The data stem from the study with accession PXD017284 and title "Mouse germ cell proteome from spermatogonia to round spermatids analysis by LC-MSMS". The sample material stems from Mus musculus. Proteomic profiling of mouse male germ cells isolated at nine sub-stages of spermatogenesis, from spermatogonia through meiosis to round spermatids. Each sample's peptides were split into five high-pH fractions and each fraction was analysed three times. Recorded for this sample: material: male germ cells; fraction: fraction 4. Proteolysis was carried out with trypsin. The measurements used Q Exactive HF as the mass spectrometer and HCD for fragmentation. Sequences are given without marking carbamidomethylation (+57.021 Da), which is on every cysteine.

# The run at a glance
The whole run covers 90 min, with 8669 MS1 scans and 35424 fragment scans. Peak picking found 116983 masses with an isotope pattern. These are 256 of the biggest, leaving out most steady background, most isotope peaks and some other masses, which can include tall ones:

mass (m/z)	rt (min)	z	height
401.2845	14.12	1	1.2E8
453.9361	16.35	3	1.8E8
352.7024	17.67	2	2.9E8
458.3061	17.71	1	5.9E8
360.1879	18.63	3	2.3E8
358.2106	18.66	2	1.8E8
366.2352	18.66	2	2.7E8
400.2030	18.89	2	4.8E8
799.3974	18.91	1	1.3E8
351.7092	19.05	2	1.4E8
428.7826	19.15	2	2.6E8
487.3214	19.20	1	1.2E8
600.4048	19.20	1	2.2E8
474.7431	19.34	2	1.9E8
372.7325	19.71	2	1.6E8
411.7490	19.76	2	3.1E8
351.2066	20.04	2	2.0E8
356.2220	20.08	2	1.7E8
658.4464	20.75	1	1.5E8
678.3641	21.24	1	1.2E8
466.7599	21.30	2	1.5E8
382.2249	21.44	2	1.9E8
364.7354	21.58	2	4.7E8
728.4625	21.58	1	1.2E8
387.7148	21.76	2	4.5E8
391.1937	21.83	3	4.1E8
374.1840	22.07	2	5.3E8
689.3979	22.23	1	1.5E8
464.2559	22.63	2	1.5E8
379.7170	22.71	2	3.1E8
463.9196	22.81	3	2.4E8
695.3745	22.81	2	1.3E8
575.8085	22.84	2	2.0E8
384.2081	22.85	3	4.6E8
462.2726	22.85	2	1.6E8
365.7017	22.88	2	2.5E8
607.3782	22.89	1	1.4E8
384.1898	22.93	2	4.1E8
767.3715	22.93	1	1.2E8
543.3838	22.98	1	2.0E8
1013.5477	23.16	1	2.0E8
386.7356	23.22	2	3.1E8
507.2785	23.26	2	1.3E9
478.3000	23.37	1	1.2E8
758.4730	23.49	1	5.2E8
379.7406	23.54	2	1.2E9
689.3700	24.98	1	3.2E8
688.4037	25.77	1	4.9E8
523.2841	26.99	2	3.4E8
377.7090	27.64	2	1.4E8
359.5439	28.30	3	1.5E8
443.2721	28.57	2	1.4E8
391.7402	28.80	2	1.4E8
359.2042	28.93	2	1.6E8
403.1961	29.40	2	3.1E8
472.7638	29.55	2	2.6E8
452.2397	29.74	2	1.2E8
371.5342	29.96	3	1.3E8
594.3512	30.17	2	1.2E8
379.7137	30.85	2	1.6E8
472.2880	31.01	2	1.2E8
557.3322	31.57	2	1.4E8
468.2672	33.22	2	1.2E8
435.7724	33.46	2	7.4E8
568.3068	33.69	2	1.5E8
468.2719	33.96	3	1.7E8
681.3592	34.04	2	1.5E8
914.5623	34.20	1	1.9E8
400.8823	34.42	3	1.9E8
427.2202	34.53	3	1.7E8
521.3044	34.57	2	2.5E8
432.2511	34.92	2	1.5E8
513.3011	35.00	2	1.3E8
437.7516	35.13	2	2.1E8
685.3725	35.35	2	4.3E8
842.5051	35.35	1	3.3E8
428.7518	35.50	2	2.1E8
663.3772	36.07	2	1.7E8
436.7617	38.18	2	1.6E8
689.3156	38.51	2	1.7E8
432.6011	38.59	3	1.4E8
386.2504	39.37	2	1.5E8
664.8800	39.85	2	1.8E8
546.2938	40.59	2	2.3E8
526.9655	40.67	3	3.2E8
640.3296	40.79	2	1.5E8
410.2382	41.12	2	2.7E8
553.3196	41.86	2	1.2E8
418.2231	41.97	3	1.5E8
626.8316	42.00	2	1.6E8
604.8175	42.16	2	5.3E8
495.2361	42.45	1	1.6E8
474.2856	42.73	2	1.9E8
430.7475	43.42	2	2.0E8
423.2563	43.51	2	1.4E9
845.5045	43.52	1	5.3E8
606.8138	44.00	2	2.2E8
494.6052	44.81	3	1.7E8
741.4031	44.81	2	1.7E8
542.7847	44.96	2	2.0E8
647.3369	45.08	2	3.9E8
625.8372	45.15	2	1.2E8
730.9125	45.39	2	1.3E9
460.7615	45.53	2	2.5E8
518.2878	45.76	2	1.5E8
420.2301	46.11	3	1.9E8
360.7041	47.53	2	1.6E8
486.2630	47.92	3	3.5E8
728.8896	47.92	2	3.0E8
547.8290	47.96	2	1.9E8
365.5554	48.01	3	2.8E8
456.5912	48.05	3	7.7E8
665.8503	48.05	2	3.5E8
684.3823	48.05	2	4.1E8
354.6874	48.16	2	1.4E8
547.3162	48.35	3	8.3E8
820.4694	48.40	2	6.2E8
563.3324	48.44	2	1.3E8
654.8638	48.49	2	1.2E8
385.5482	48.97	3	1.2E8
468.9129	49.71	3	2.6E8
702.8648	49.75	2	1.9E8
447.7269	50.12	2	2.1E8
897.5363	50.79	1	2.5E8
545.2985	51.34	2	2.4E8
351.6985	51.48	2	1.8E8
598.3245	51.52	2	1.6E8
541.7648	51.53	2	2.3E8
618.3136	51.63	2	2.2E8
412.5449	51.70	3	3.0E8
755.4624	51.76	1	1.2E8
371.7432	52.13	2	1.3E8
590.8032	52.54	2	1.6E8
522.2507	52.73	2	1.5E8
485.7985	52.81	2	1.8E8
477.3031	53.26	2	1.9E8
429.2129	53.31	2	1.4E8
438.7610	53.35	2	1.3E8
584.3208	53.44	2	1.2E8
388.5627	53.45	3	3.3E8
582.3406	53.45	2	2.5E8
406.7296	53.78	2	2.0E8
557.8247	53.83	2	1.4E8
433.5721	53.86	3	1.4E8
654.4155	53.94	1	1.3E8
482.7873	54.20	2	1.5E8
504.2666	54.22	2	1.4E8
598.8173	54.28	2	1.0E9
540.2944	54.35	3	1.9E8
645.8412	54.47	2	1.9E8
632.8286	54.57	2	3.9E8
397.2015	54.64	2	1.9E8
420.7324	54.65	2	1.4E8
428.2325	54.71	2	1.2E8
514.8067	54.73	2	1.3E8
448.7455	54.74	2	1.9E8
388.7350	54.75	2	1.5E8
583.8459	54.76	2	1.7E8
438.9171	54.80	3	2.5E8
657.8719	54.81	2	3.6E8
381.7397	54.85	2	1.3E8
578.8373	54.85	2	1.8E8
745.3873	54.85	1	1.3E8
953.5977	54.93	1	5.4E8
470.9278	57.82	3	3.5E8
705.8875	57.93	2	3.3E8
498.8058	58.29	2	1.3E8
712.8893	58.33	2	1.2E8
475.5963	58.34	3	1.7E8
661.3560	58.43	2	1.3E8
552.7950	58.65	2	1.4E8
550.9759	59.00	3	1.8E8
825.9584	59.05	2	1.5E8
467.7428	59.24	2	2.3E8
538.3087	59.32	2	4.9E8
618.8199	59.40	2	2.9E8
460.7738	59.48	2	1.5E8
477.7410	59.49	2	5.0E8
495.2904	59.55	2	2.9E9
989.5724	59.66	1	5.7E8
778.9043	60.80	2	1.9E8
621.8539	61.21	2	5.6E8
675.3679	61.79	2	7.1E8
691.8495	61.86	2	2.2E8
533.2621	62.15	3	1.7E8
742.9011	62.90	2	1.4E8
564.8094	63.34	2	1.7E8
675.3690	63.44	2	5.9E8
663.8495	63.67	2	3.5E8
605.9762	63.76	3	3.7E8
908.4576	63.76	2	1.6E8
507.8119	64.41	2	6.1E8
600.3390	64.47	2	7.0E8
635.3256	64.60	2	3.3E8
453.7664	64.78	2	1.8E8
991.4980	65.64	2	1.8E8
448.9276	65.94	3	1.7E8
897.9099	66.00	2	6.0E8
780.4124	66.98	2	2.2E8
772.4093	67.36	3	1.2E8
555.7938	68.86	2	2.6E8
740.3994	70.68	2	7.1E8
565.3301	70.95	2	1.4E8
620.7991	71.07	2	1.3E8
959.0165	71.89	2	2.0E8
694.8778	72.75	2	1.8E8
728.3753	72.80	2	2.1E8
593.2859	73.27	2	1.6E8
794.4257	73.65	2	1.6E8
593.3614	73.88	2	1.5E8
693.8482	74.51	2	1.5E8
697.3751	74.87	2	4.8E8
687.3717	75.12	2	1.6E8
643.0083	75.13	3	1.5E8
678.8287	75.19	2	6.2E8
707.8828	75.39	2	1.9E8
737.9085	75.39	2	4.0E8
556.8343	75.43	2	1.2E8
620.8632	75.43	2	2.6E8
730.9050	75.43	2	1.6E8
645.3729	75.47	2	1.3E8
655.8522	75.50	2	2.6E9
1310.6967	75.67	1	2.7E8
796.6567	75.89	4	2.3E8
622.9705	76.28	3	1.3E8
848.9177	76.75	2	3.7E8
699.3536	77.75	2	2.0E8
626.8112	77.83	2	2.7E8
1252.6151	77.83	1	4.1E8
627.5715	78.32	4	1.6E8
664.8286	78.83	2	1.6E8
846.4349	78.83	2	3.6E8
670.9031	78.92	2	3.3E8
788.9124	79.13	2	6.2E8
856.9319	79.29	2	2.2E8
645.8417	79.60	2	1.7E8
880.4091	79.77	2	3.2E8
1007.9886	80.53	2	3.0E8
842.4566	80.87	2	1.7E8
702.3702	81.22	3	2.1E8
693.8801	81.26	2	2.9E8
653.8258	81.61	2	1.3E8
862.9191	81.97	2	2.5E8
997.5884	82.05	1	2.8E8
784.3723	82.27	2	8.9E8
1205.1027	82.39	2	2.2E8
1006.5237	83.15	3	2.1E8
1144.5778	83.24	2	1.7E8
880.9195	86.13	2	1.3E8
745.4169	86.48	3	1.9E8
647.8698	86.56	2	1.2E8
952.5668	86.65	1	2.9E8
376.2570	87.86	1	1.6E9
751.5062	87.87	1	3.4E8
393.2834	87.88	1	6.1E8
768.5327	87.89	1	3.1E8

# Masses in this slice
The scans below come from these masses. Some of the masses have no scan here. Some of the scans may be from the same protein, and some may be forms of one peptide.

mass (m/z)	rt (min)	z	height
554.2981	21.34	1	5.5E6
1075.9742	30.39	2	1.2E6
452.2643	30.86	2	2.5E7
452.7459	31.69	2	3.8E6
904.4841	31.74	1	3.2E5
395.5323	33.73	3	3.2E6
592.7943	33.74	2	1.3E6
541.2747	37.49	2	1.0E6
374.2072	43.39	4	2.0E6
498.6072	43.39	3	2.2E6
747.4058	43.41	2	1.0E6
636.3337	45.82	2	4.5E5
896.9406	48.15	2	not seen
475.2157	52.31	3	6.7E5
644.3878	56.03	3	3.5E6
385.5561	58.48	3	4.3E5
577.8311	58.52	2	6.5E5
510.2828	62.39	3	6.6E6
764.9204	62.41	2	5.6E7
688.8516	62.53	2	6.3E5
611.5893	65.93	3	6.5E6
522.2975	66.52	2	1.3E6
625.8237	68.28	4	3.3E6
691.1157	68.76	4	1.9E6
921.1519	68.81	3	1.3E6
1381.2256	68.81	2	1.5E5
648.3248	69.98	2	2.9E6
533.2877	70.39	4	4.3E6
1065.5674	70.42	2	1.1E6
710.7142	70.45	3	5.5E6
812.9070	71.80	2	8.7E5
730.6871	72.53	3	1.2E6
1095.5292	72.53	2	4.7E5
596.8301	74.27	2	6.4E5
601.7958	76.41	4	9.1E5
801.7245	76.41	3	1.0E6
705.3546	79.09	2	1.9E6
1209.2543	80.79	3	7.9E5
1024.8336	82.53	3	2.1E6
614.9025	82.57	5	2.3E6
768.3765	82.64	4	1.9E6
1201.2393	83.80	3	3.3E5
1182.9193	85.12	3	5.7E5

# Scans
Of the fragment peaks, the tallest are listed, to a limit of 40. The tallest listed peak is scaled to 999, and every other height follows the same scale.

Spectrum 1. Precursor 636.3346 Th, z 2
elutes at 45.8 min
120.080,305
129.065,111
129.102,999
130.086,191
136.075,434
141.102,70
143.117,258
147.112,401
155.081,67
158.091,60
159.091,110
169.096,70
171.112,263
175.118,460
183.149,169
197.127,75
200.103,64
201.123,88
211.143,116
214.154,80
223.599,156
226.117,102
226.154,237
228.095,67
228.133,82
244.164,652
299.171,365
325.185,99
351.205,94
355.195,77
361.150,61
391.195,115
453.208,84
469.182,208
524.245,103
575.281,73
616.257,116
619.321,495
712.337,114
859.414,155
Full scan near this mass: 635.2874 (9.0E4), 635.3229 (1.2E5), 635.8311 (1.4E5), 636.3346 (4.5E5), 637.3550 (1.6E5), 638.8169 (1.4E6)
Fragment ions:
m/z 120.080: F immonium
m/z 129.102: y1-H2O
m/z 130.086: y1-NH3
m/z 143.117: a2
m/z 147.112: y1
m/z 171.112: b2
m/z 226.154: y2-H2O
m/z 244.164: y2
m/z 299.171: b3
m/z 355.195: y3-H2O
m/z 469.182: internal HMAE
m/z 575.281: y5
m/z 712.337: y6
m/z 859.414: y7
Top hit: VAQIFHMAEPK with an M+1 precursor
How sure: 99%

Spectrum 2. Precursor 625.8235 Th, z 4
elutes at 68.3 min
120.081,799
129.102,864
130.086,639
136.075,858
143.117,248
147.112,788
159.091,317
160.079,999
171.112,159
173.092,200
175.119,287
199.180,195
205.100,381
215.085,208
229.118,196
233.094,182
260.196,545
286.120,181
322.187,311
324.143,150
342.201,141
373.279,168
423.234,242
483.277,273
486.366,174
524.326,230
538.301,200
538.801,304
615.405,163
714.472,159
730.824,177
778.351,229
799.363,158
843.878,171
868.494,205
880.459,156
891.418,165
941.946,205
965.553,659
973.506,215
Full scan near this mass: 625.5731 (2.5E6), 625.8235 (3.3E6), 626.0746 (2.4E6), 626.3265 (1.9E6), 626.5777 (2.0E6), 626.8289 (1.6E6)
Fragment ions:
m/z 129.102: y1-H2O
m/z 130.086: y1-NH3
m/z 147.112: y1
m/z 159.091: W immonium
m/z 205.100: a2
m/z 215.085: b2-H2O
m/z 233.094: b2
m/z 260.196: y2
m/z 286.120: b3-H2O
m/z 322.187: internal ALH
m/z 342.201: internal VEL
m/z 373.279: y3
m/z 423.234: internal TALH
m/z 486.366: y4
m/z 615.405: y5
m/z 714.472: y6
m/z 843.878: b14 2+
m/z 880.459: y15 2+
m/z 973.506: y16 2+
Top hit: MTALHWATEHNHQEVVELLIK with an M+1 precursor
How sure: 99%

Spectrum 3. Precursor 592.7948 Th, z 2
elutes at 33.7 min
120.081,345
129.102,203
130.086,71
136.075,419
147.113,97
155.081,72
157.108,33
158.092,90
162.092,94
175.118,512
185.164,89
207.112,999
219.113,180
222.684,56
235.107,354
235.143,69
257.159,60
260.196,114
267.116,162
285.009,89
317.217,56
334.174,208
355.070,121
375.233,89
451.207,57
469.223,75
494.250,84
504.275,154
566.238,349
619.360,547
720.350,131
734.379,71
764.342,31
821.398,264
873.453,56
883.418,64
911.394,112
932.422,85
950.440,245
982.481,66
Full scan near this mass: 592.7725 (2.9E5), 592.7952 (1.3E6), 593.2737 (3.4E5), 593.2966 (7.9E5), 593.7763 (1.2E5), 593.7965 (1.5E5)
Fragment ions:
m/z 120.081: F immonium
m/z 136.075: Y immonium
m/z 157.108: y1-H2O
m/z 158.092: y1-NH3
m/z 175.118: y1
m/z 257.159: y2-NH3
m/z 267.116: a2
m/z 451.207: b3
m/z 566.238: b4
m/z 619.360: y5
m/z 734.379: y6
m/z 764.342: b6
m/z 873.453: y7-NH3
m/z 911.394: b7
Top hit: YMRDPTFVR
How sure: 99%

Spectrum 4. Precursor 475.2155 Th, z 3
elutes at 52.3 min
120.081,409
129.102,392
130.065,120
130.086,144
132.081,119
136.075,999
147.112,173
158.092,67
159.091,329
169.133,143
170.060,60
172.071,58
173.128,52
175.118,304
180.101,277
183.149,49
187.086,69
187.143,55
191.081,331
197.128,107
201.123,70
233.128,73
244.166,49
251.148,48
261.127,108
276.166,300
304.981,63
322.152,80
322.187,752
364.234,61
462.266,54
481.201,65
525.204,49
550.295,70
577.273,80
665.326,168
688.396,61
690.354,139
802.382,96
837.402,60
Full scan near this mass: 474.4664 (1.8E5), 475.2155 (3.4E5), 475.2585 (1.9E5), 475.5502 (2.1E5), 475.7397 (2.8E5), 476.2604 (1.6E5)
Fragment ions:
m/z 120.081: F immonium
m/z 136.075: Y immonium
m/z 158.092: y1-NH3
m/z 159.091: W immonium
m/z 172.071: internal GN
m/z 175.118: y1
m/z 322.152: a2
m/z 322.187: y2
m/z 481.201: internal HDLD
m/z 550.295: y4
m/z 665.326: y5
m/z 802.382: y6
Top hit: YWGNTHDLDFR
How sure: 98%

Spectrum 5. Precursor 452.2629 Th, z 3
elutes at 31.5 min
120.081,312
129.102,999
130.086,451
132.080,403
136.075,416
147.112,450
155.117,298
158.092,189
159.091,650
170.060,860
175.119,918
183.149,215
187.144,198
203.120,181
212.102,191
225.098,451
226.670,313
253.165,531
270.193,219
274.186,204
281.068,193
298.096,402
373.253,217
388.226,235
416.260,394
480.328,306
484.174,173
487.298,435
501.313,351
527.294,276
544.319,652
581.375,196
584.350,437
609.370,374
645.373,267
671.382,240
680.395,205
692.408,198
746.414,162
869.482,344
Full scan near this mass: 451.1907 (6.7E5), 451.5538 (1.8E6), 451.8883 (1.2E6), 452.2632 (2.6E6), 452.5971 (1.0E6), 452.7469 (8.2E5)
Fragment ions:
m/z 158.092: y1-NH3
m/z 175.119: y1
m/z 253.165: b2-NH3
m/z 270.193: b2
m/z 416.260: y3
m/z 480.328: b4
m/z 527.294: y4-NH3
m/z 544.319: y4
m/z 581.375: a5
m/z 609.370: b5
m/z 645.373: y5
m/z 692.408: b6-H2O
m/z 746.414: y6
Top hit: IRPLETTQQIR
How sure: 99%

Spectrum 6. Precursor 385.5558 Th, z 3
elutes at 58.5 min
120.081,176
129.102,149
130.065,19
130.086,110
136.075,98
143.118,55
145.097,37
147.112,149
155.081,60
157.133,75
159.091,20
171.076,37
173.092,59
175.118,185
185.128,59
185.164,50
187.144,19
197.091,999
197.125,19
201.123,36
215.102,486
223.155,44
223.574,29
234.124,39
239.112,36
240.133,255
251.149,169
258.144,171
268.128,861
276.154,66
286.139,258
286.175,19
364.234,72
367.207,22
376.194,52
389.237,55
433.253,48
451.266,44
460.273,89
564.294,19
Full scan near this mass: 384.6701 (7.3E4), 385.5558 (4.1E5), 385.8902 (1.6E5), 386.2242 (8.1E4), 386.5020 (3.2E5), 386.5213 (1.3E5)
Fragment ions:
m/z 129.102: y1-H2O
m/z 130.086: y1-NH3
m/z 147.112: y1
m/z 223.155: a2
m/z 251.149: b2
m/z 258.144: y2-H2O
m/z 276.154: y2
m/z 364.234: b3
m/z 389.237: y3
m/z 433.253: b4-H2O
m/z 451.266: b4
m/z 460.273: y4
m/z 564.294: b5-H2O
Top hit: LHISMLALEK
How sure: 99%

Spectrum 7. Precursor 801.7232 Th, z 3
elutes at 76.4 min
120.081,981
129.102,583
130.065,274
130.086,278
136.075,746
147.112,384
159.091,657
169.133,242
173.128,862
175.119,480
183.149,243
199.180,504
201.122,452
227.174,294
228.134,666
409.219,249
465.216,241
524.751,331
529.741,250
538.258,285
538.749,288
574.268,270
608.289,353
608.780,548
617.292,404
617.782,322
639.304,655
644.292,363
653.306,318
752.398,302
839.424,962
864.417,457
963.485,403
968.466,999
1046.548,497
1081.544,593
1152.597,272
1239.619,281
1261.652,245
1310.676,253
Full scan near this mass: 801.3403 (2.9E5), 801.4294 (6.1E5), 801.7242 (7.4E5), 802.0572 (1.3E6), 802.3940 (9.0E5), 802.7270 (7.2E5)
Fragment ions:
m/z 120.081: F immonium
m/z 173.128: internal SL-CO
m/z 175.119: y1
m/z 201.122: internal SL
m/z 409.219: y3
m/z 465.216: b8-NH3 2+
m/z 538.258: y4
m/z 538.749: b9-NH3 2+
m/z 574.268: b10-NH3 2+
m/z 617.292: b11-H2O 2+
m/z 617.782: b11-NH3 2+
m/z 639.304: y5
m/z 653.306: b12-NH3 2+
m/z 752.398: y6
m/z 839.424: y7
m/z 968.466: y8
m/z 1081.544: y9
m/z 1152.597: y10
m/z 1239.619: y11
m/z 1310.676: y12
Top hit: QQIQHHSSFASALESLTEFSR
How sure: 99%

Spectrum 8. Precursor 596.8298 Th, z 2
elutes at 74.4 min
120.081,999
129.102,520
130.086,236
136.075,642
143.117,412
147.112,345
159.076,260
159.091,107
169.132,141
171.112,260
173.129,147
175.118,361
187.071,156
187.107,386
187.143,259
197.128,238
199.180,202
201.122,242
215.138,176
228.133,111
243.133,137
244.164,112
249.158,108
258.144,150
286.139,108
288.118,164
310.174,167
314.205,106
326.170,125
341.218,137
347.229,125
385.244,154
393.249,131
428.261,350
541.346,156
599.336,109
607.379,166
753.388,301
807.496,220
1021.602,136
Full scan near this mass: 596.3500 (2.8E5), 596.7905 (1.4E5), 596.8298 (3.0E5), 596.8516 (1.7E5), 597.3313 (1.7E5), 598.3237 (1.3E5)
Fragment ions:
m/z 120.081: F immonium
m/z 129.102: y1-H2O
m/z 130.086: y1-NH3
m/z 147.112: y1
m/z 159.076: b2
m/z 288.118: b3
m/z 314.205: internal LSL
m/z 347.229: y3
m/z 607.379: y5
Top hit: TGELNAFLSLK
How sure: 99%

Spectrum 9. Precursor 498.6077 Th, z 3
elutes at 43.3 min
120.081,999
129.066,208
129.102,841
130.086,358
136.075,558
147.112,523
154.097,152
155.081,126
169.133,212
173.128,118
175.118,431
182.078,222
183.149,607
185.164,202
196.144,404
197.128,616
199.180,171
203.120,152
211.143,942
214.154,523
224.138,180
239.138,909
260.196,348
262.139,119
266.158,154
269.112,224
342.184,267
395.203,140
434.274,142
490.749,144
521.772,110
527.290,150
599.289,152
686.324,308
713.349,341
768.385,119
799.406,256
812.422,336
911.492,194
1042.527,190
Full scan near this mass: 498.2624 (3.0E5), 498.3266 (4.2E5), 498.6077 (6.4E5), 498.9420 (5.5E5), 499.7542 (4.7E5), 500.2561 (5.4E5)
Fragment ions:
m/z 129.102: y1-H2O
m/z 130.086: y1-NH3
m/z 147.112: y1
m/z 214.154: a2
m/z 224.138: b2-H2O
m/z 262.139: y2
m/z 342.184: internal PLM
m/z 395.203: internal EHK
m/z 434.274: b4-H2O
m/z 521.772: y9 2+
m/z 527.290: y4
m/z 713.349: y6
m/z 812.422: y7
m/z 911.492: y8
m/z 1042.527: y9
Top hit: QLPLMVVGEHKDK
How sure: 99%

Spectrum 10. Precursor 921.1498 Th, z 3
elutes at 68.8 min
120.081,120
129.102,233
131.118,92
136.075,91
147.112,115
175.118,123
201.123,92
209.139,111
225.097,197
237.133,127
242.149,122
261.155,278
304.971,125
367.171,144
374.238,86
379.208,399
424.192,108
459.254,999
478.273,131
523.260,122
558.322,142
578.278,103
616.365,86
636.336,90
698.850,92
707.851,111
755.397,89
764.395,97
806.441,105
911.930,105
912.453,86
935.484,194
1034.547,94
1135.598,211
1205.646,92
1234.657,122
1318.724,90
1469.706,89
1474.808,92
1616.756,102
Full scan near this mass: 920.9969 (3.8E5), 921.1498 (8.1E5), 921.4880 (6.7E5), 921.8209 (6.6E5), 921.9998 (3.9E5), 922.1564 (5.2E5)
Fragment ions:
m/z 120.081: F immonium
m/z 129.102: y1-H2O
m/z 147.112: y1
m/z 201.123: y2-NH3
m/z 209.139: internal HV-CO
m/z 237.133: internal HV
m/z 242.149: b2
m/z 379.208: b3
m/z 459.254: y5
m/z 478.273: b4
m/z 558.322: y6
m/z 698.850: b13-H2O 2+
m/z 707.851: b13 2+
m/z 755.397: b14-H2O 2+
m/z 764.395: b14 2+
m/z 935.484: y9
m/z 1034.547: y10
m/z 1135.598: y11
m/z 1234.657: y12
Top hit: LQHVSTAPHLDQSIVTVTFEVPGSAK
How sure: 90%
Further peaks fit a co-eluting peptide: TQHGVLSQQFVELINK [z=2] - y2 261.155, b3 367.171, y3 374.238, b4 424.192, b5 523.260, y5 616.365, y10 1205.646, y11 1318.724

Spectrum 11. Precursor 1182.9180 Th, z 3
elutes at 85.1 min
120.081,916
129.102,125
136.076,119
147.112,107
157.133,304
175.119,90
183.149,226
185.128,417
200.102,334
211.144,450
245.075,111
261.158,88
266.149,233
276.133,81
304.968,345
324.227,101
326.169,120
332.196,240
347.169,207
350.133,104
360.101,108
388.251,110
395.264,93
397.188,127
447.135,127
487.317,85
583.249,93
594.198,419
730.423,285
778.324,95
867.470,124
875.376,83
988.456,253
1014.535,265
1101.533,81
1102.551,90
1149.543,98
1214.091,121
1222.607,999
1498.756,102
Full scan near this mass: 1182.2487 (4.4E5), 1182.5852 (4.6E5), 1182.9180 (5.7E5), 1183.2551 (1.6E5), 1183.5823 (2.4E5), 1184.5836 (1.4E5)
Fragment ions:
m/z 120.081: F immonium
m/z 129.102: y1-H2O
m/z 136.076: Y immonium
m/z 147.112: y1
m/z 157.133: a2
m/z 183.149: internal PL-CO
m/z 185.128: b2
m/z 211.144: internal PL
m/z 245.075: internal DE
m/z 261.158: internal IF
m/z 266.149: internal PPA
m/z 324.227: internal PLL
m/z 326.169: internal DPL
m/z 332.196: b3
m/z 350.133: internal FSD
m/z 360.101: internal DED
m/z 388.251: y3
m/z 397.188: internal PPAM
m/z 447.135: internal SDED
m/z 487.317: y4
m/z 583.249: internal PPAMGE
m/z 730.423: y6
m/z 778.324: b7
m/z 867.470: y7
m/z 875.376: b8
m/z 988.456: b9
m/z 1014.535: y8
m/z 1101.533: b10
m/z 1214.091: y22-NH3 2+
m/z 1222.607: y22 2+
m/z 1498.756: y13
Top hit: AIFSDEDPLLPPAMGEYTVNEGAIFHGWVLQK with an M+2 precursor
How sure: 90%

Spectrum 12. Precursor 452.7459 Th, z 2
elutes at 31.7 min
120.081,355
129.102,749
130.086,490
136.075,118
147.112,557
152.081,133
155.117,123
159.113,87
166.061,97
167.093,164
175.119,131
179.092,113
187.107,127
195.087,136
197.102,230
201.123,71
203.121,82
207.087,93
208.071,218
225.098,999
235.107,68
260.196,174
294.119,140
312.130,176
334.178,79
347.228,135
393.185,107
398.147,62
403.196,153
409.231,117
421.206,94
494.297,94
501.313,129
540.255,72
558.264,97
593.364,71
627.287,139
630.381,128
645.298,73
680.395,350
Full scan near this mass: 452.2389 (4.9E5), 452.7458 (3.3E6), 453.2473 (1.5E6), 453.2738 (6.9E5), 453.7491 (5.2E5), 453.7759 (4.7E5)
Fragment ions:
m/z 120.081: F immonium
m/z 129.102: y1-H2O
m/z 130.086: y1-NH3
m/z 147.112: y1
m/z 159.113: internal SV-CO
m/z 187.107: internal SV
m/z 197.102: a2
m/z 201.123: internal SI
m/z 207.087: b2-H2O
m/z 225.098: b2
m/z 235.107: internal FS
m/z 260.196: y2
m/z 294.119: b3-H2O
m/z 312.130: b3
m/z 334.178: internal SVF
m/z 347.228: y3
m/z 393.185: b4-H2O
m/z 409.231: y7 2+
m/z 421.206: internal SVFS
m/z 494.297: y4
m/z 540.255: b5-H2O
m/z 558.264: b5
m/z 593.364: y5
m/z 627.287: b6-H2O
m/z 645.298: b6
m/z 680.395: y6
Top hit: SHSVFSIK
How sure: 99%

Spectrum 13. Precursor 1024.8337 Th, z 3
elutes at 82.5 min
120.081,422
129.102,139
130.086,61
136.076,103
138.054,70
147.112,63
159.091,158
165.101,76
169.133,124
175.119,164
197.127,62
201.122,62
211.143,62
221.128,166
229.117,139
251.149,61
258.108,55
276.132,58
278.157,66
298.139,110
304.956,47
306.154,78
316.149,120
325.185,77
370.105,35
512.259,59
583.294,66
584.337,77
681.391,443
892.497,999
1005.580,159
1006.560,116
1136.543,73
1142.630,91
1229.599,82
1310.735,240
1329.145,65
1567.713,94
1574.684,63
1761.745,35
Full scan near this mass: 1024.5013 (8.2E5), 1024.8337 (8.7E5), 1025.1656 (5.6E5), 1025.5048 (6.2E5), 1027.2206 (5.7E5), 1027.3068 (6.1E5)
Fragment ions:
m/z 120.081: F immonium
m/z 159.091: W immonium
m/z 175.119: y1
m/z 201.122: a2
m/z 211.143: internal LP
m/z 229.117: b2
m/z 251.149: internal HL
m/z 298.139: b3-H2O
m/z 306.154: internal PAH
m/z 316.149: b3
m/z 512.259: y4
m/z 583.294: y5
m/z 892.497: y8
m/z 1005.580: y9
m/z 1142.630: y10
m/z 1310.735: y12
m/z 1574.684: b13
Top hit: LDSVAQWMEHFETWPAHLPIVAHAER with an M+2 precursor
How sure: 90%

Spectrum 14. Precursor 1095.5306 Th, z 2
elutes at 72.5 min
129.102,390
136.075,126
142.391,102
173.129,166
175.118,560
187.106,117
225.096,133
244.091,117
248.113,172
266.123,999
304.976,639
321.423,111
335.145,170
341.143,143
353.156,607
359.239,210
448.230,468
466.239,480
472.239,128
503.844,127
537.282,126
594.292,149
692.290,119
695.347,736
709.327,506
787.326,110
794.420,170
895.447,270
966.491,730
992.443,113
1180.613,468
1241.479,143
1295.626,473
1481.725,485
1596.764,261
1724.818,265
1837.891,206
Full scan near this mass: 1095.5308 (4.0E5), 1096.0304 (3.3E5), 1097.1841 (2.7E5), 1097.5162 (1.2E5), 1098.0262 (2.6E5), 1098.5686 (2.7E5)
Fragment ions:
m/z 175.118: y1
m/z 225.096: internal HS
m/z 244.091: internal QD
m/z 248.113: b3-H2O
m/z 266.123: b3
m/z 335.145: b4-H2O
m/z 353.156: b4
m/z 448.230: b5-H2O
m/z 466.239: b5
m/z 537.282: y5
m/z 594.292: b6
m/z 692.290: b7-NH3
m/z 695.347: y7
m/z 709.327: b7
m/z 794.420: y8
m/z 895.447: y9
m/z 966.491: y10
m/z 1180.613: y12
m/z 1295.626: b12
m/z 1481.725: y14
m/z 1596.764: y15
m/z 1724.818: y16
m/z 1837.891: y17
Top hit: AGHSLQDWDTIATVGTGTFGR
How sure: 99%

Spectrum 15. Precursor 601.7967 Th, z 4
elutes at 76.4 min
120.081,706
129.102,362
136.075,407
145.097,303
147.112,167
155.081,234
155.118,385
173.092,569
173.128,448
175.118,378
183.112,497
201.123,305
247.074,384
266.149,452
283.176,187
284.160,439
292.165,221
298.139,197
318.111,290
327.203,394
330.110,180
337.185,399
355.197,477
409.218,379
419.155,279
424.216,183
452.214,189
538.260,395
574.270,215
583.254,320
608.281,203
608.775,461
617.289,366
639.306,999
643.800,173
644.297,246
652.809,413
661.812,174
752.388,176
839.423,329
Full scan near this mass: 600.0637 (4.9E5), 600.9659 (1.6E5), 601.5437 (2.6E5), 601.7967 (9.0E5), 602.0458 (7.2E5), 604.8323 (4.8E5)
Fragment ions:
m/z 120.081: F immonium
m/z 175.118: y1
m/z 409.218: y3
m/z 538.260: y4
m/z 574.270: b10-NH3 2+
m/z 617.289: b11-H2O 2+
m/z 639.306: y5
m/z 652.809: b12-H2O 2+
m/z 661.812: b12 2+
m/z 752.388: y6
m/z 839.423: y7
Top hit: QQIQHHSSFASALESLTEFSR with an M+1 precursor
How sure: 90%

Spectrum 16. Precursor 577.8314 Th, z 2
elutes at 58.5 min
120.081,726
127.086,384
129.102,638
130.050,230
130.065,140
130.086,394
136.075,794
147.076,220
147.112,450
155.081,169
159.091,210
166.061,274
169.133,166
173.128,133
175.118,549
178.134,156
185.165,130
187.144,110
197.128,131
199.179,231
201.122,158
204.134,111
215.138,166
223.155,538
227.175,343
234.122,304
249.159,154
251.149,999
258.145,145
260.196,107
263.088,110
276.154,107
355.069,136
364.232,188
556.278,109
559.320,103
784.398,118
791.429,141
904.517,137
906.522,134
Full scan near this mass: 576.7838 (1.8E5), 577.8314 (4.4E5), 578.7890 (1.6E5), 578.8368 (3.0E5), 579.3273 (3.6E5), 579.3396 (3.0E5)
The same neutral mass as scan 6, in a different charge state and at about the same time. Recurring here: that scan's b2, b3, y1 and y2.
Fragment ions:
m/z 129.102: y1-H2O
m/z 130.086: y1-NH3
m/z 147.112: y1
m/z 223.155: a2
m/z 251.149: b2
m/z 258.145: y2-H2O
m/z 276.154: y2
m/z 364.232: b3
m/z 791.429: y7
m/z 904.517: y8
Top hit: LHISMLALEK
How sure: 90%

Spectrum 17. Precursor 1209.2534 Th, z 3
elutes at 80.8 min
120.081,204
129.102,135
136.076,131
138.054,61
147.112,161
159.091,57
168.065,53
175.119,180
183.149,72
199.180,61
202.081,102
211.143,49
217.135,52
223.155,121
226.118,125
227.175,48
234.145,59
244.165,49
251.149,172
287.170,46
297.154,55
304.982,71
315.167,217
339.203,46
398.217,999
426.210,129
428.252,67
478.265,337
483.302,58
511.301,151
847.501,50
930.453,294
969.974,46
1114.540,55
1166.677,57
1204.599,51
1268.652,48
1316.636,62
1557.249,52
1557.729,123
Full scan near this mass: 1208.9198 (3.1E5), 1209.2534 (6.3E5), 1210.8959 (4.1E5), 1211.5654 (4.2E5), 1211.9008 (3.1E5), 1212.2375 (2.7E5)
Fragment ions:
m/z 120.081: F immonium
m/z 129.102: y1-H2O
m/z 136.076: Y immonium
m/z 147.112: y1
m/z 159.091: W immonium
m/z 183.149: internal LP-CO
m/z 211.143: internal LP
m/z 223.155: internal HL-CO
m/z 234.145: y2
m/z 251.149: internal HL
m/z 339.203: internal PLQ
m/z 398.217: b3
m/z 478.265: y4
m/z 511.301: b4
m/z 930.453: y8
m/z 1316.636: y11
Top hit: IFHLPLQEDTYVEVDLEHEWTVPSHMPFSK with an M+2 precursor
How sure: 60%

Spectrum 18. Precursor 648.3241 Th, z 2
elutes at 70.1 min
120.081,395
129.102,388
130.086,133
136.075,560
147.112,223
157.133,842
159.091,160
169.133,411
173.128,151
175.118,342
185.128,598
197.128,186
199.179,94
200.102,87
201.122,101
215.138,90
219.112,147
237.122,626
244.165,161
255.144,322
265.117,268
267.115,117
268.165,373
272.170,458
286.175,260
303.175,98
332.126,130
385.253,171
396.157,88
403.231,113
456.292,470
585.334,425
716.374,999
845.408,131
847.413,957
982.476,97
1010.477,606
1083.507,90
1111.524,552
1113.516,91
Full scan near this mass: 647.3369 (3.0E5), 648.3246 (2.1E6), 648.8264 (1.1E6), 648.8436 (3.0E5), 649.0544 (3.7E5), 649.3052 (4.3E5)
Fragment ions:
m/z 136.075: Y immonium
m/z 157.133: a2
m/z 175.118: y1
m/z 185.128: b2
m/z 197.128: internal LT-H2O
m/z 215.138: internal LT
m/z 237.122: internal TY-CO
m/z 255.144: y2-NH3
m/z 265.117: internal TY
m/z 268.165: b3-H2O
m/z 272.170: y2
m/z 286.175: b3
m/z 332.126: internal MEA
m/z 385.253: y3
m/z 396.157: internal TYM
m/z 456.292: y4
m/z 585.334: y5
m/z 716.374: y6
m/z 847.413: y7
m/z 1010.477: y8
m/z 1111.524: y9
Top hit: ALTYMMEALPR
How sure: 99%

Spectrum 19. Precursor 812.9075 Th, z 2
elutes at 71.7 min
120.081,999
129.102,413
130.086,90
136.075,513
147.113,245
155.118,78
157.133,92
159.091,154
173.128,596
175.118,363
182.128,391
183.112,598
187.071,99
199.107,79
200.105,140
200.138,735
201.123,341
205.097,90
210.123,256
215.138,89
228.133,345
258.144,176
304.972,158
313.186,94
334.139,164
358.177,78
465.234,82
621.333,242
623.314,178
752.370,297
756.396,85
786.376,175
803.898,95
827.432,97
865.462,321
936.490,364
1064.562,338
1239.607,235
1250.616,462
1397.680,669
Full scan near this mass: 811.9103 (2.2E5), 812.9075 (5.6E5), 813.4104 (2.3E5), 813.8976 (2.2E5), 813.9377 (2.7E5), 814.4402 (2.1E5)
Fragment ions:
m/z 120.081: F immonium
m/z 187.071: internal GE
m/z 199.107: internal PT
m/z 200.138: a2
m/z 205.097: internal FG
m/z 210.123: b2-H2O
m/z 228.133: b2
m/z 313.186: internal QAL
m/z 334.139: internal FGE
m/z 358.177: b3-NH3
m/z 465.234: y4
m/z 621.333: y5
m/z 752.370: y6
m/z 803.898: prec-H2O 2+
m/z 865.462: y7
m/z 936.490: y8
m/z 1064.562: y9
m/z 1239.607: b11-H2O
m/z 1250.616: y11
m/z 1397.680: y12
Top hit: QVFGEQALMRPTTF
How sure: 99%

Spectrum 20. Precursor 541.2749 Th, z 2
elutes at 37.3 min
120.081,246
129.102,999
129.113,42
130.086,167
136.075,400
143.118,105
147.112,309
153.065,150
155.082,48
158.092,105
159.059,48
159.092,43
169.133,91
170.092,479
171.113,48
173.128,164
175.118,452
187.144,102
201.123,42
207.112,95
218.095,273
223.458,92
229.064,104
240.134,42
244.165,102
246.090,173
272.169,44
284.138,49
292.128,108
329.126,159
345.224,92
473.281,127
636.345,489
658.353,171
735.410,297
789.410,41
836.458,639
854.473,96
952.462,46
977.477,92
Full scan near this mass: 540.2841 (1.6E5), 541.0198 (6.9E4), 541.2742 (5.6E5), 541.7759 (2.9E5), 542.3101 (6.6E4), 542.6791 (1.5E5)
Fragment ions:
m/z 129.113: R immonium
m/z 136.075: Y immonium
m/z 143.118: internal AV-CO
m/z 158.092: y1-NH3
m/z 171.113: internal AV
m/z 173.128: internal TV-CO
m/z 175.118: y1
m/z 201.123: internal TV
m/z 218.095: a2
m/z 229.064: b2-NH3
m/z 246.090: b2
m/z 292.128: internal YQ
m/z 329.126: b3-H2O
m/z 345.224: y3
m/z 473.281: y4
m/z 636.345: y5
m/z 735.410: y6
m/z 836.458: y7
Top hit: NMTVYQAVR
How sure: 99%

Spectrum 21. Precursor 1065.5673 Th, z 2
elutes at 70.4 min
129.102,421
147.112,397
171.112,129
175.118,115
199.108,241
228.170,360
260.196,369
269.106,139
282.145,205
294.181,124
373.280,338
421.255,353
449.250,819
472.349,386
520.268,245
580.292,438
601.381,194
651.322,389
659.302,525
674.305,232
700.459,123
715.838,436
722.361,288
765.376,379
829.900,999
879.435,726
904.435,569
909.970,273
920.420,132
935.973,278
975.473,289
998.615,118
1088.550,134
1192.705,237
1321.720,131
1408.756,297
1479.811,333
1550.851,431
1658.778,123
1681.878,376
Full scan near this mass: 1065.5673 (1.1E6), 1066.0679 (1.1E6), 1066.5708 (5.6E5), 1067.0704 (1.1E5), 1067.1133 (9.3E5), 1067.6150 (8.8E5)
Fragment ions:
m/z 129.102: y1-H2O
m/z 147.112: y1
m/z 171.112: a2
m/z 199.108: b2
m/z 260.196: y2
m/z 269.106: internal HM
m/z 294.181: b3-H2O
m/z 373.280: y3
m/z 421.255: a4
m/z 449.250: b4
m/z 472.349: y4
m/z 580.292: b5
m/z 601.381: y5
m/z 651.322: b6
m/z 659.302: b13 2+
m/z 700.459: y6
m/z 715.838: b14 2+
m/z 722.361: b7
m/z 765.376: b15 2+
m/z 829.900: b16 2+
m/z 879.435: b17 2+
m/z 909.970: y17 2+
m/z 920.420: b9-H2O
m/z 935.973: b18 2+
m/z 998.615: y9
m/z 1192.705: y11
m/z 1408.756: y13
m/z 1479.811: y14
m/z 1550.851: y15
m/z 1658.778: b16
m/z 1681.878: y16
Top hit: TPLHMAASEGHANIVEVLLK
How sure: 99%

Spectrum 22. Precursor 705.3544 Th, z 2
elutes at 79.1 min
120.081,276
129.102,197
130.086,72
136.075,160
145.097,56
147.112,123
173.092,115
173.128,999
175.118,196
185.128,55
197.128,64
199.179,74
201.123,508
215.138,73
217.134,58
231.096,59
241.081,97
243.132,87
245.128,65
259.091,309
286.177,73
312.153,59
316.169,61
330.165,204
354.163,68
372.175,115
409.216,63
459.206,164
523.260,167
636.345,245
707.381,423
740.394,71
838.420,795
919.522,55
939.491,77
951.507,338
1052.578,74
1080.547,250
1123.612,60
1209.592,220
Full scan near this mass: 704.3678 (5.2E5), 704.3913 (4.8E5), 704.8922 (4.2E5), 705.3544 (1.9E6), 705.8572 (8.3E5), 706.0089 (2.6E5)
Fragment ions:
m/z 120.081: F immonium
m/z 173.128: a2
m/z 175.118: y1
m/z 185.128: internal AL
m/z 201.123: b2
m/z 215.138: internal LE-CO
m/z 231.096: internal EE-CO
m/z 241.081: internal EE-H2O
m/z 243.132: internal LE
m/z 259.091: internal EE
m/z 312.153: b3-H2O
m/z 316.169: internal IMA
m/z 330.165: b3
m/z 354.163: internal LEE-H2O
m/z 372.175: internal LEE
m/z 409.216: y3
m/z 459.206: b4
m/z 523.260: y4
m/z 636.345: y5
m/z 707.381: y6
m/z 838.420: y7
m/z 951.507: y8
m/z 1080.547: y9
m/z 1209.592: y10
Top hit: SLEEIMALNFSR
How sure: 99%

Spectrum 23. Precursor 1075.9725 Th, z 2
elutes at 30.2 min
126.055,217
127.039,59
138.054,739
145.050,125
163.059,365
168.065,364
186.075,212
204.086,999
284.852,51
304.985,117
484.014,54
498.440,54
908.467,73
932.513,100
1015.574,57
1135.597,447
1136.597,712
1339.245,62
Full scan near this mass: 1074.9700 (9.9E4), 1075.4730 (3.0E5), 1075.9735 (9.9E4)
Fragment ions: nothing assigned
Top hit: no peptide assigned

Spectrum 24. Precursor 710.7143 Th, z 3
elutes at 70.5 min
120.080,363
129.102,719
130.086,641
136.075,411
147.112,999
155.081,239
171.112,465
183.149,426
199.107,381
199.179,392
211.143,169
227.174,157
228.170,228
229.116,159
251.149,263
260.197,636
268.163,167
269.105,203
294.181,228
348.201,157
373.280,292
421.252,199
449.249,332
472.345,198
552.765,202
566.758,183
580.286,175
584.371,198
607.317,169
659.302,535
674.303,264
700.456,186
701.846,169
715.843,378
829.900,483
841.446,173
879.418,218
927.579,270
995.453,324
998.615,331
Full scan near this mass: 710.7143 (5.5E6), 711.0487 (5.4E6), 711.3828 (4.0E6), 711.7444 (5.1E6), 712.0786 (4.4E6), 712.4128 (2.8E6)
Same neutral mass as scan 21, in a different charge state and at about the same time. Recurring here: that scan's b14 2+, b16 2+, y1, y2, y3, y4, y6 and y9.
Fragment ions:
m/z 129.102: y1-H2O
m/z 130.086: y1-NH3
m/z 147.112: y1
m/z 171.112: a2
m/z 183.149: internal PL-CO
m/z 199.107: b2
m/z 199.179: internal LL-CO
m/z 211.143: internal PL
m/z 227.174: internal LL
m/z 229.116: internal VE
m/z 251.149: internal LH
m/z 260.197: y2
m/z 269.105: internal HM
m/z 294.181: b3-H2O
m/z 348.201: internal PLH
m/z 373.280: y3
m/z 421.252: a4
m/z 449.249: b4
m/z 472.345: y4
m/z 566.758: b11 2+
m/z 580.286: b5
m/z 584.371: y5-NH3
m/z 659.302: b13 2+
m/z 700.456: y6
m/z 715.843: b14 2+
m/z 829.900: b16 2+
m/z 841.446: y16 2+
m/z 927.579: y8
m/z 995.453: b10
m/z 998.615: y9
Top hit: TPLHMAASEGHANIVEVLLK
How sure: 99%

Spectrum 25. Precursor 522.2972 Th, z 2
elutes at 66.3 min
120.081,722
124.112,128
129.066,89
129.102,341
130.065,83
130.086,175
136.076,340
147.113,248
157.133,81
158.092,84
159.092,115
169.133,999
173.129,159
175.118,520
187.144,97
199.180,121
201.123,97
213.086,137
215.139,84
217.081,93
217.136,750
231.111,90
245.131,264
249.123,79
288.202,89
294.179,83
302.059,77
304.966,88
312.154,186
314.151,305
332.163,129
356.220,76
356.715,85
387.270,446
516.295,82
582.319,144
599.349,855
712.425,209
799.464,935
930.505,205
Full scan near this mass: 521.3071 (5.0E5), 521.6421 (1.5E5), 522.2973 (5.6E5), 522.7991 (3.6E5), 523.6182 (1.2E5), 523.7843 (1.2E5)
Fragment ions:
m/z 158.092: y1-NH3
m/z 173.129: internal SI-CO
m/z 175.118: y1
m/z 201.123: internal SI
m/z 213.086: internal PD
m/z 217.136: a2
m/z 245.131: b2
m/z 288.202: y2
m/z 312.154: internal PDV
m/z 314.151: b3-H2O
m/z 332.163: b3
m/z 387.270: y3
m/z 582.319: y5-NH3
m/z 599.349: y5
m/z 799.464: y7
m/z 930.505: y8
Top hit: IMSIPDVIR
How sure: 99%

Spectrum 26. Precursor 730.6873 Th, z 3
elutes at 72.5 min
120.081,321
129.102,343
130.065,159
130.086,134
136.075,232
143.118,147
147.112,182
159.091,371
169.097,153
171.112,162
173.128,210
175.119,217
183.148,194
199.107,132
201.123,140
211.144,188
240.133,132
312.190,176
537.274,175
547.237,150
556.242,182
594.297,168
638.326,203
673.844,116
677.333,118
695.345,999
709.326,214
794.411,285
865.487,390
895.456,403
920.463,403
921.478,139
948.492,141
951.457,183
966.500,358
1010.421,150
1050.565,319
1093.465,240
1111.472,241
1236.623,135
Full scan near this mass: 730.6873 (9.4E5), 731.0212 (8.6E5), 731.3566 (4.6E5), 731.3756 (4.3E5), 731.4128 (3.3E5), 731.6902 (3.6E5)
The same neutral mass as scan 14, at another charge and at about the same time. Shared peaks include scan 14's b6, b7, y1, y5, y7, y8, y9 and y10.
Fragment ions:
m/z 120.081: F immonium
m/z 159.091: W immonium
m/z 173.128: internal SL-CO
m/z 175.119: y1
m/z 201.123: internal SL
m/z 537.274: y5
m/z 547.237: b10-H2O 2+
m/z 556.242: b10 2+
m/z 594.297: b6
m/z 638.326: y6
m/z 677.333: y7-H2O
m/z 695.345: y7
m/z 709.326: b7
m/z 794.411: y8
m/z 895.456: y9
m/z 948.492: y10-H2O
m/z 966.500: y10
m/z 1010.421: b9
m/z 1093.465: b10-H2O
m/z 1111.472: b10
Top hit: AGHSLQDWDTIATVGTGTFGR
How sure: 99%

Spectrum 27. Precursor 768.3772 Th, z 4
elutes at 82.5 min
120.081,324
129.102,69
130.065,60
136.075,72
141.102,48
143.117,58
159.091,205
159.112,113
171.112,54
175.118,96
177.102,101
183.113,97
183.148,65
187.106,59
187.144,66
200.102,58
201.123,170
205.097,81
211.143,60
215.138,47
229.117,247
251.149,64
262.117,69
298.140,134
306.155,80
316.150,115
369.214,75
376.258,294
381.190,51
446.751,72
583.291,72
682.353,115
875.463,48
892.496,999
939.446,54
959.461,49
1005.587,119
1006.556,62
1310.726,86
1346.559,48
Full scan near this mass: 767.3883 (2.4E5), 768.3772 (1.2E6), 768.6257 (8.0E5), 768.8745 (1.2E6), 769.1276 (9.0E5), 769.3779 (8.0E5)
Fragment ions:
m/z 120.081: F immonium
m/z 143.117: internal VA-CO
m/z 159.091: W immonium
m/z 159.112: internal SV-CO
m/z 171.112: internal VA
m/z 175.118: y1
m/z 183.148: internal LP-CO
m/z 187.106: internal SV
m/z 200.102: internal AQ
m/z 201.123: a2
m/z 211.143: internal LP
m/z 229.117: b2
m/z 251.149: internal HL
m/z 298.140: b3-H2O
m/z 306.155: internal PAH
m/z 316.150: b3
m/z 446.751: y8 2+
m/z 583.291: y5
m/z 875.463: y8-NH3
m/z 892.496: y8
m/z 1005.587: y9
m/z 1310.726: y12
Top hit: LDSVAQWMEHFETWPAHLPIVAHAER
How sure: 90%

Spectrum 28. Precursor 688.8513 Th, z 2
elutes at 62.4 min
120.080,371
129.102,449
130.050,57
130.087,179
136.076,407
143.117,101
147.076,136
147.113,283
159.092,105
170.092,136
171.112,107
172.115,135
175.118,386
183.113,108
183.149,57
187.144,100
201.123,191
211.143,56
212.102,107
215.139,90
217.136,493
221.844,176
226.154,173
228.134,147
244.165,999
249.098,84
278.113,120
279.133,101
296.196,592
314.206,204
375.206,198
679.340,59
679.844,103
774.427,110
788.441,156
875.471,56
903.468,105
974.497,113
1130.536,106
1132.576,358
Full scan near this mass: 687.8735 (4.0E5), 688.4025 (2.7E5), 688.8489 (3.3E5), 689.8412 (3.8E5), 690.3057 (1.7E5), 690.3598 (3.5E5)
Fragment ions:
m/z 175.118: y1
m/z 217.136: a2
m/z 679.844: prec-H2O 2+
m/z 774.427: y7
m/z 903.468: y8
m/z 974.497: y9
m/z 1132.576: y11
Top hit: MIGTAEAMNLGIR
How sure: 80%

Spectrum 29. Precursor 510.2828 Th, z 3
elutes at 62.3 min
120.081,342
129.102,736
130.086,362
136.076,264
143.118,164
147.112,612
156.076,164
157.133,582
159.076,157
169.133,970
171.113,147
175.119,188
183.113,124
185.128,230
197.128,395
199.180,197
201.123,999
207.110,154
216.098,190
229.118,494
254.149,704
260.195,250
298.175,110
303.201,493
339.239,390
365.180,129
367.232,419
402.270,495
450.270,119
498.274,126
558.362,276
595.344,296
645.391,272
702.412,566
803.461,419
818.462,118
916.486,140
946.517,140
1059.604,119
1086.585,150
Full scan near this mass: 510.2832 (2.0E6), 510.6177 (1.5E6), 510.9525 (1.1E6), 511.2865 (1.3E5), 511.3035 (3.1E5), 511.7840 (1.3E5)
Fragment ions:
m/z 129.102: y1-H2O
m/z 130.086: y1-NH3
m/z 143.118: internal GL-CO
m/z 147.112: y1
m/z 159.076: internal TG
m/z 169.133: internal PV-CO
m/z 171.113: internal GL
m/z 197.128: internal PV
m/z 201.123: a2
m/z 229.118: b2
m/z 254.149: internal PVG
m/z 298.175: a3
m/z 303.201: y3
m/z 367.232: internal PVGL
m/z 402.270: y4
m/z 498.274: internal PVGLM
m/z 558.362: y6
m/z 595.344: b6
m/z 645.391: y7
m/z 702.412: y8
m/z 803.461: y9
m/z 916.486: y10-H2O
m/z 1086.585: y12-H2O
Top hit: VEPVGLMTGSGVVGVK
How sure: 99%

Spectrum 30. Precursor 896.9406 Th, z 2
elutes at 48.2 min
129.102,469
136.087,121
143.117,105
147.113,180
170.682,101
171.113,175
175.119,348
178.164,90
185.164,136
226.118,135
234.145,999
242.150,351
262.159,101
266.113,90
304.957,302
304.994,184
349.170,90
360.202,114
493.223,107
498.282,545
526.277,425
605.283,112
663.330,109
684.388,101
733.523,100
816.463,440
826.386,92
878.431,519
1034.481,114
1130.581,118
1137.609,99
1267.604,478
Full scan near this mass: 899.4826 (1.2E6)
Fragment ions:
m/z 129.102: y1-H2O
m/z 143.117: a2
m/z 147.113: y1
m/z 171.113: b2
m/z 234.145: y2
m/z 242.150: b3
m/z 349.170: y3
m/z 493.223: y5
m/z 498.282: a5
m/z 526.277: b5
m/z 663.330: y7
m/z 826.386: y8
m/z 1267.604: y13
Top hit: AVAFHPSGSLYAVGSN(+0.98)SK
How sure: 99%

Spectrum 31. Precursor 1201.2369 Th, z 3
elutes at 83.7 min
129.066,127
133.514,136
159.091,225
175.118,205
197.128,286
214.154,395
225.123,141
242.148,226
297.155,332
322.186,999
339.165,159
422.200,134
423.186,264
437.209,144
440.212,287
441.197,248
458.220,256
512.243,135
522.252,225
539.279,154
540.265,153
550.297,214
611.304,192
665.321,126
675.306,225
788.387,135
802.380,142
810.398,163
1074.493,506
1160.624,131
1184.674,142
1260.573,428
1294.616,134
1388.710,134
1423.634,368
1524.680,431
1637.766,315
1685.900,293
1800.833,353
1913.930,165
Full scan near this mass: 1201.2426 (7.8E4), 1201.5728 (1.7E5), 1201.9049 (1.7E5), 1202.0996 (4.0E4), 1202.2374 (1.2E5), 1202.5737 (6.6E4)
Compared with scan 4, this peptide measures about 2178.06 Da heavier. Recurring here: scan 4's y1, y2, y4, y5 and y6.
Fragment ions:
m/z 159.091: W immonium
m/z 175.118: y1
m/z 214.154: a2
m/z 225.123: b2-NH3
m/z 242.148: b2
m/z 297.155: internal PAQ
m/z 322.186: y2
m/z 339.165: b3-H2O
m/z 437.209: y3
m/z 440.212: b4-H2O
m/z 441.197: b4-NH3
m/z 458.220: b4
m/z 512.243: internal PAQTN
m/z 539.279: b5-H2O
m/z 540.265: b5-NH3
m/z 550.297: y4
m/z 611.304: b6-NH3
m/z 665.321: y5
m/z 675.306: internal PAQTNY
m/z 802.380: y6
m/z 810.398: b8-H2O
m/z 1074.493: y9
m/z 1260.573: y10
m/z 1294.616: y21 2+
m/z 1423.634: y11
m/z 1524.680: y12
m/z 1637.766: y13
m/z 1800.833: y14
Top hit: QIDTVAAEWPAQTNYLYLTYWGNTHDLDFR
How sure: 99%

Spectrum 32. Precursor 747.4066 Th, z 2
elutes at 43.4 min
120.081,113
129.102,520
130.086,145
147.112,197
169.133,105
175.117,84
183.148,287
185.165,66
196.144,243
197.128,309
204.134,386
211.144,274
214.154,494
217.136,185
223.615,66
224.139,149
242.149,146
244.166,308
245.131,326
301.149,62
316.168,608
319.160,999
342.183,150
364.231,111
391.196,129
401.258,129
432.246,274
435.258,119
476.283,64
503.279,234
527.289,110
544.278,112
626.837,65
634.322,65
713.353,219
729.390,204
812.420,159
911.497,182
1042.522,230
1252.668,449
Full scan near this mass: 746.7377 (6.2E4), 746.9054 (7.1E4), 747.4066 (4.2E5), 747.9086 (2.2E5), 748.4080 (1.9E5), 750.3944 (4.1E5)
The same neutral mass as scan 9, at another charge and at about the same time. The peaks in common include that scan's y1, y4, y6, y7, y8 and y9.
Fragment ions:
m/z 129.102: y1-H2O
m/z 130.086: y1-NH3
m/z 147.112: y1
m/z 214.154: a2
m/z 224.139: b2-H2O
m/z 242.149: b2
m/z 342.183: internal PLM
m/z 435.258: b4-NH3
m/z 527.289: y4
m/z 544.278: b10-NH3 2+
m/z 626.837: y11 2+
m/z 713.353: y6
m/z 812.420: y7
m/z 911.497: y8
m/z 1042.522: y9
m/z 1252.668: y11
Top hit: QLPLMVVGEHKDK
How sure: 99%

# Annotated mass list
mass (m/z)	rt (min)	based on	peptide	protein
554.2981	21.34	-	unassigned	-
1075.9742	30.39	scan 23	unassigned	-
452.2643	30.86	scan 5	IRPLETTQQIR	Brip1
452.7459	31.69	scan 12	SHSVFSIK	Kif23
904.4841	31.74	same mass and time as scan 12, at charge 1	SHSVFSIK	Kif23
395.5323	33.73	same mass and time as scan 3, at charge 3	YMRDPTFVR	Ddx20
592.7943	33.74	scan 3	YMRDPTFVR	Ddx20
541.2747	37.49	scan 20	NMTVYQAVR	Trip12
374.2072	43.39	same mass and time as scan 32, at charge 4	QLPLMVVGEHKDK	Wdr47
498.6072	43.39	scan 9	QLPLMVVGEHKDK	Wdr47
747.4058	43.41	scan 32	QLPLMVVGEHKDK	Wdr47
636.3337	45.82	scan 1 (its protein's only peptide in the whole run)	VAQIFHMAEPK with an M+1 precursor	Hps3 (rests on one peptide)
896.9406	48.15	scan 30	AVAFHPSGSLYAVGSN(+0.98)SK	Wdr47
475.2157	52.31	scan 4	YWGNTHDLDFR	Cad
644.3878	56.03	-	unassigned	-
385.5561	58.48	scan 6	LHISMLALEK	Wdr47
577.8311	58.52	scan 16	LHISMLALEK	Wdr47
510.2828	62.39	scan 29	VEPVGLMTGSGVVGVK	Cad
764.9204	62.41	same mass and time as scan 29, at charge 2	VEPVGLMTGSGVVGVK	Cad
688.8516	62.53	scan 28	MIGTAEAMNLGIR (uncertain)	Hibadh, if the peptide is right
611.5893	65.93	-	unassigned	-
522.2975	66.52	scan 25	IMSIPDVIR	Prkx
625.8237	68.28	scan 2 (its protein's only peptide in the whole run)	MTALHWATEHNHQEVVELLIK with an M+1 precursor	Gabpb1 (rests on one peptide)
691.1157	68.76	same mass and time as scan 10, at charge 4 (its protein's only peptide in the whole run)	LQHVSTAPHLDQSIVTVTFEVPGSAK	Zng1 (rests on one peptide)
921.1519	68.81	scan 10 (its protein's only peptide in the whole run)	LQHVSTAPHLDQSIVTVTFEVPGSAK	Zng1 (rests on one peptide)
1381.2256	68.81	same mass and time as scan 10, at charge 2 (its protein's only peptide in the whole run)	LQHVSTAPHLDQSIVTVTFEVPGSAK	Zng1 (rests on one peptide)
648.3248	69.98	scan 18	ALTYMMEALPR	Trip12
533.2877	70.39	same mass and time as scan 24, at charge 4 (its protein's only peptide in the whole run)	TPLHMAASEGHANIVEVLLK	Gabpb1 (rests on one peptide)
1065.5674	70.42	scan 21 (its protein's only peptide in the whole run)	TPLHMAASEGHANIVEVLLK	Gabpb1 (rests on one peptide)
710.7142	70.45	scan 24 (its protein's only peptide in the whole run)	TPLHMAASEGHANIVEVLLK	Gabpb1 (rests on one peptide)
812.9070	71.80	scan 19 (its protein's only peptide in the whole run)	QVFGEQALMRPTTF	Rmc1 (rests on one peptide)
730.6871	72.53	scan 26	AGHSLQDWDTIATVGTGTFGR	Prkx
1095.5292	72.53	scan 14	AGHSLQDWDTIATVGTGTFGR	Prkx
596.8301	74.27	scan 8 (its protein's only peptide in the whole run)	TGELNAFLSLK	Sanbr (rests on one peptide)
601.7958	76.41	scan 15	QQIQHHSSFASALESLTEFSR with an M+1 precursor	Brip1
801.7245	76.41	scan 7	QQIQHHSSFASALESLTEFSR	Brip1
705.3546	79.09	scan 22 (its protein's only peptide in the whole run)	SLEEIMALNFSR	Slf2 (rests on one peptide)
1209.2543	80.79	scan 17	IFHLPLQEDTYVEVDLEHEWTVPSHMPFSK with an M+2 precursor (uncertain)	Cad, if the peptide is right
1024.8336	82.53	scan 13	LDSVAQWMEHFETWPAHLPIVAHAER with an M+2 precursor	Cad
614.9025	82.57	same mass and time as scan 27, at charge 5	LDSVAQWMEHFETWPAHLPIVAHAER	Cad
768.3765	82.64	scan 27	LDSVAQWMEHFETWPAHLPIVAHAER	Cad
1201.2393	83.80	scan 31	QIDTVAAEWPAQTNYLYLTYWGNTHDLDFR	Cad
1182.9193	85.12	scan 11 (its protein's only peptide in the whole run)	AIFSDEDPLLPPAMGEYTVNEGAIFHGWVLQK with an M+2 precursor	Cog8 (rests on one peptide)

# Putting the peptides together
- Scans 2, 21 and 24: 2 peptides of GA-binding protein subunit beta-1 (Gabpb1, Q00420). These scans cover residues 73-92 and 105-125 of its 383 residues.
- Scans 4, 13, 27, 29 and 31: 4 peptides of Multifunctional protein CAD (Cad, B2RQC6). These scans cover residues 902-931, 1247-1262 and 1568-1593 of its 2225 residues. Scan 17 may belong here too.
- Scans 5, 7 and 15: 2 peptides of Fanconi anemia group J protein homolog (Brip1, Q5SXJ3). These scans cover residues 161-171 and 869-889 of its 1174 residues.
- Scans 6, 9, 16, 30 and 32: 3 peptides of WD repeat-containing protein 47 (Wdr47, Q8CGF6). These scans cover residues 27-36, 612-629 and 879-891 of its 920 residues.
- Scans 14, 25 and 26: 2 peptides of cAMP-dependent protein kinase catalytic subunit PRKX (Prkx, Q922R0). These scans cover residues 39-59 and 76-84 of its 355 residues.
- Scans 18 and 20: 2 peptides of E3 ubiquitin-protein ligase TRIP12 (Trip12, G5E870). These scans cover residues 510-520 and 1389-1397 of its 2025 residues.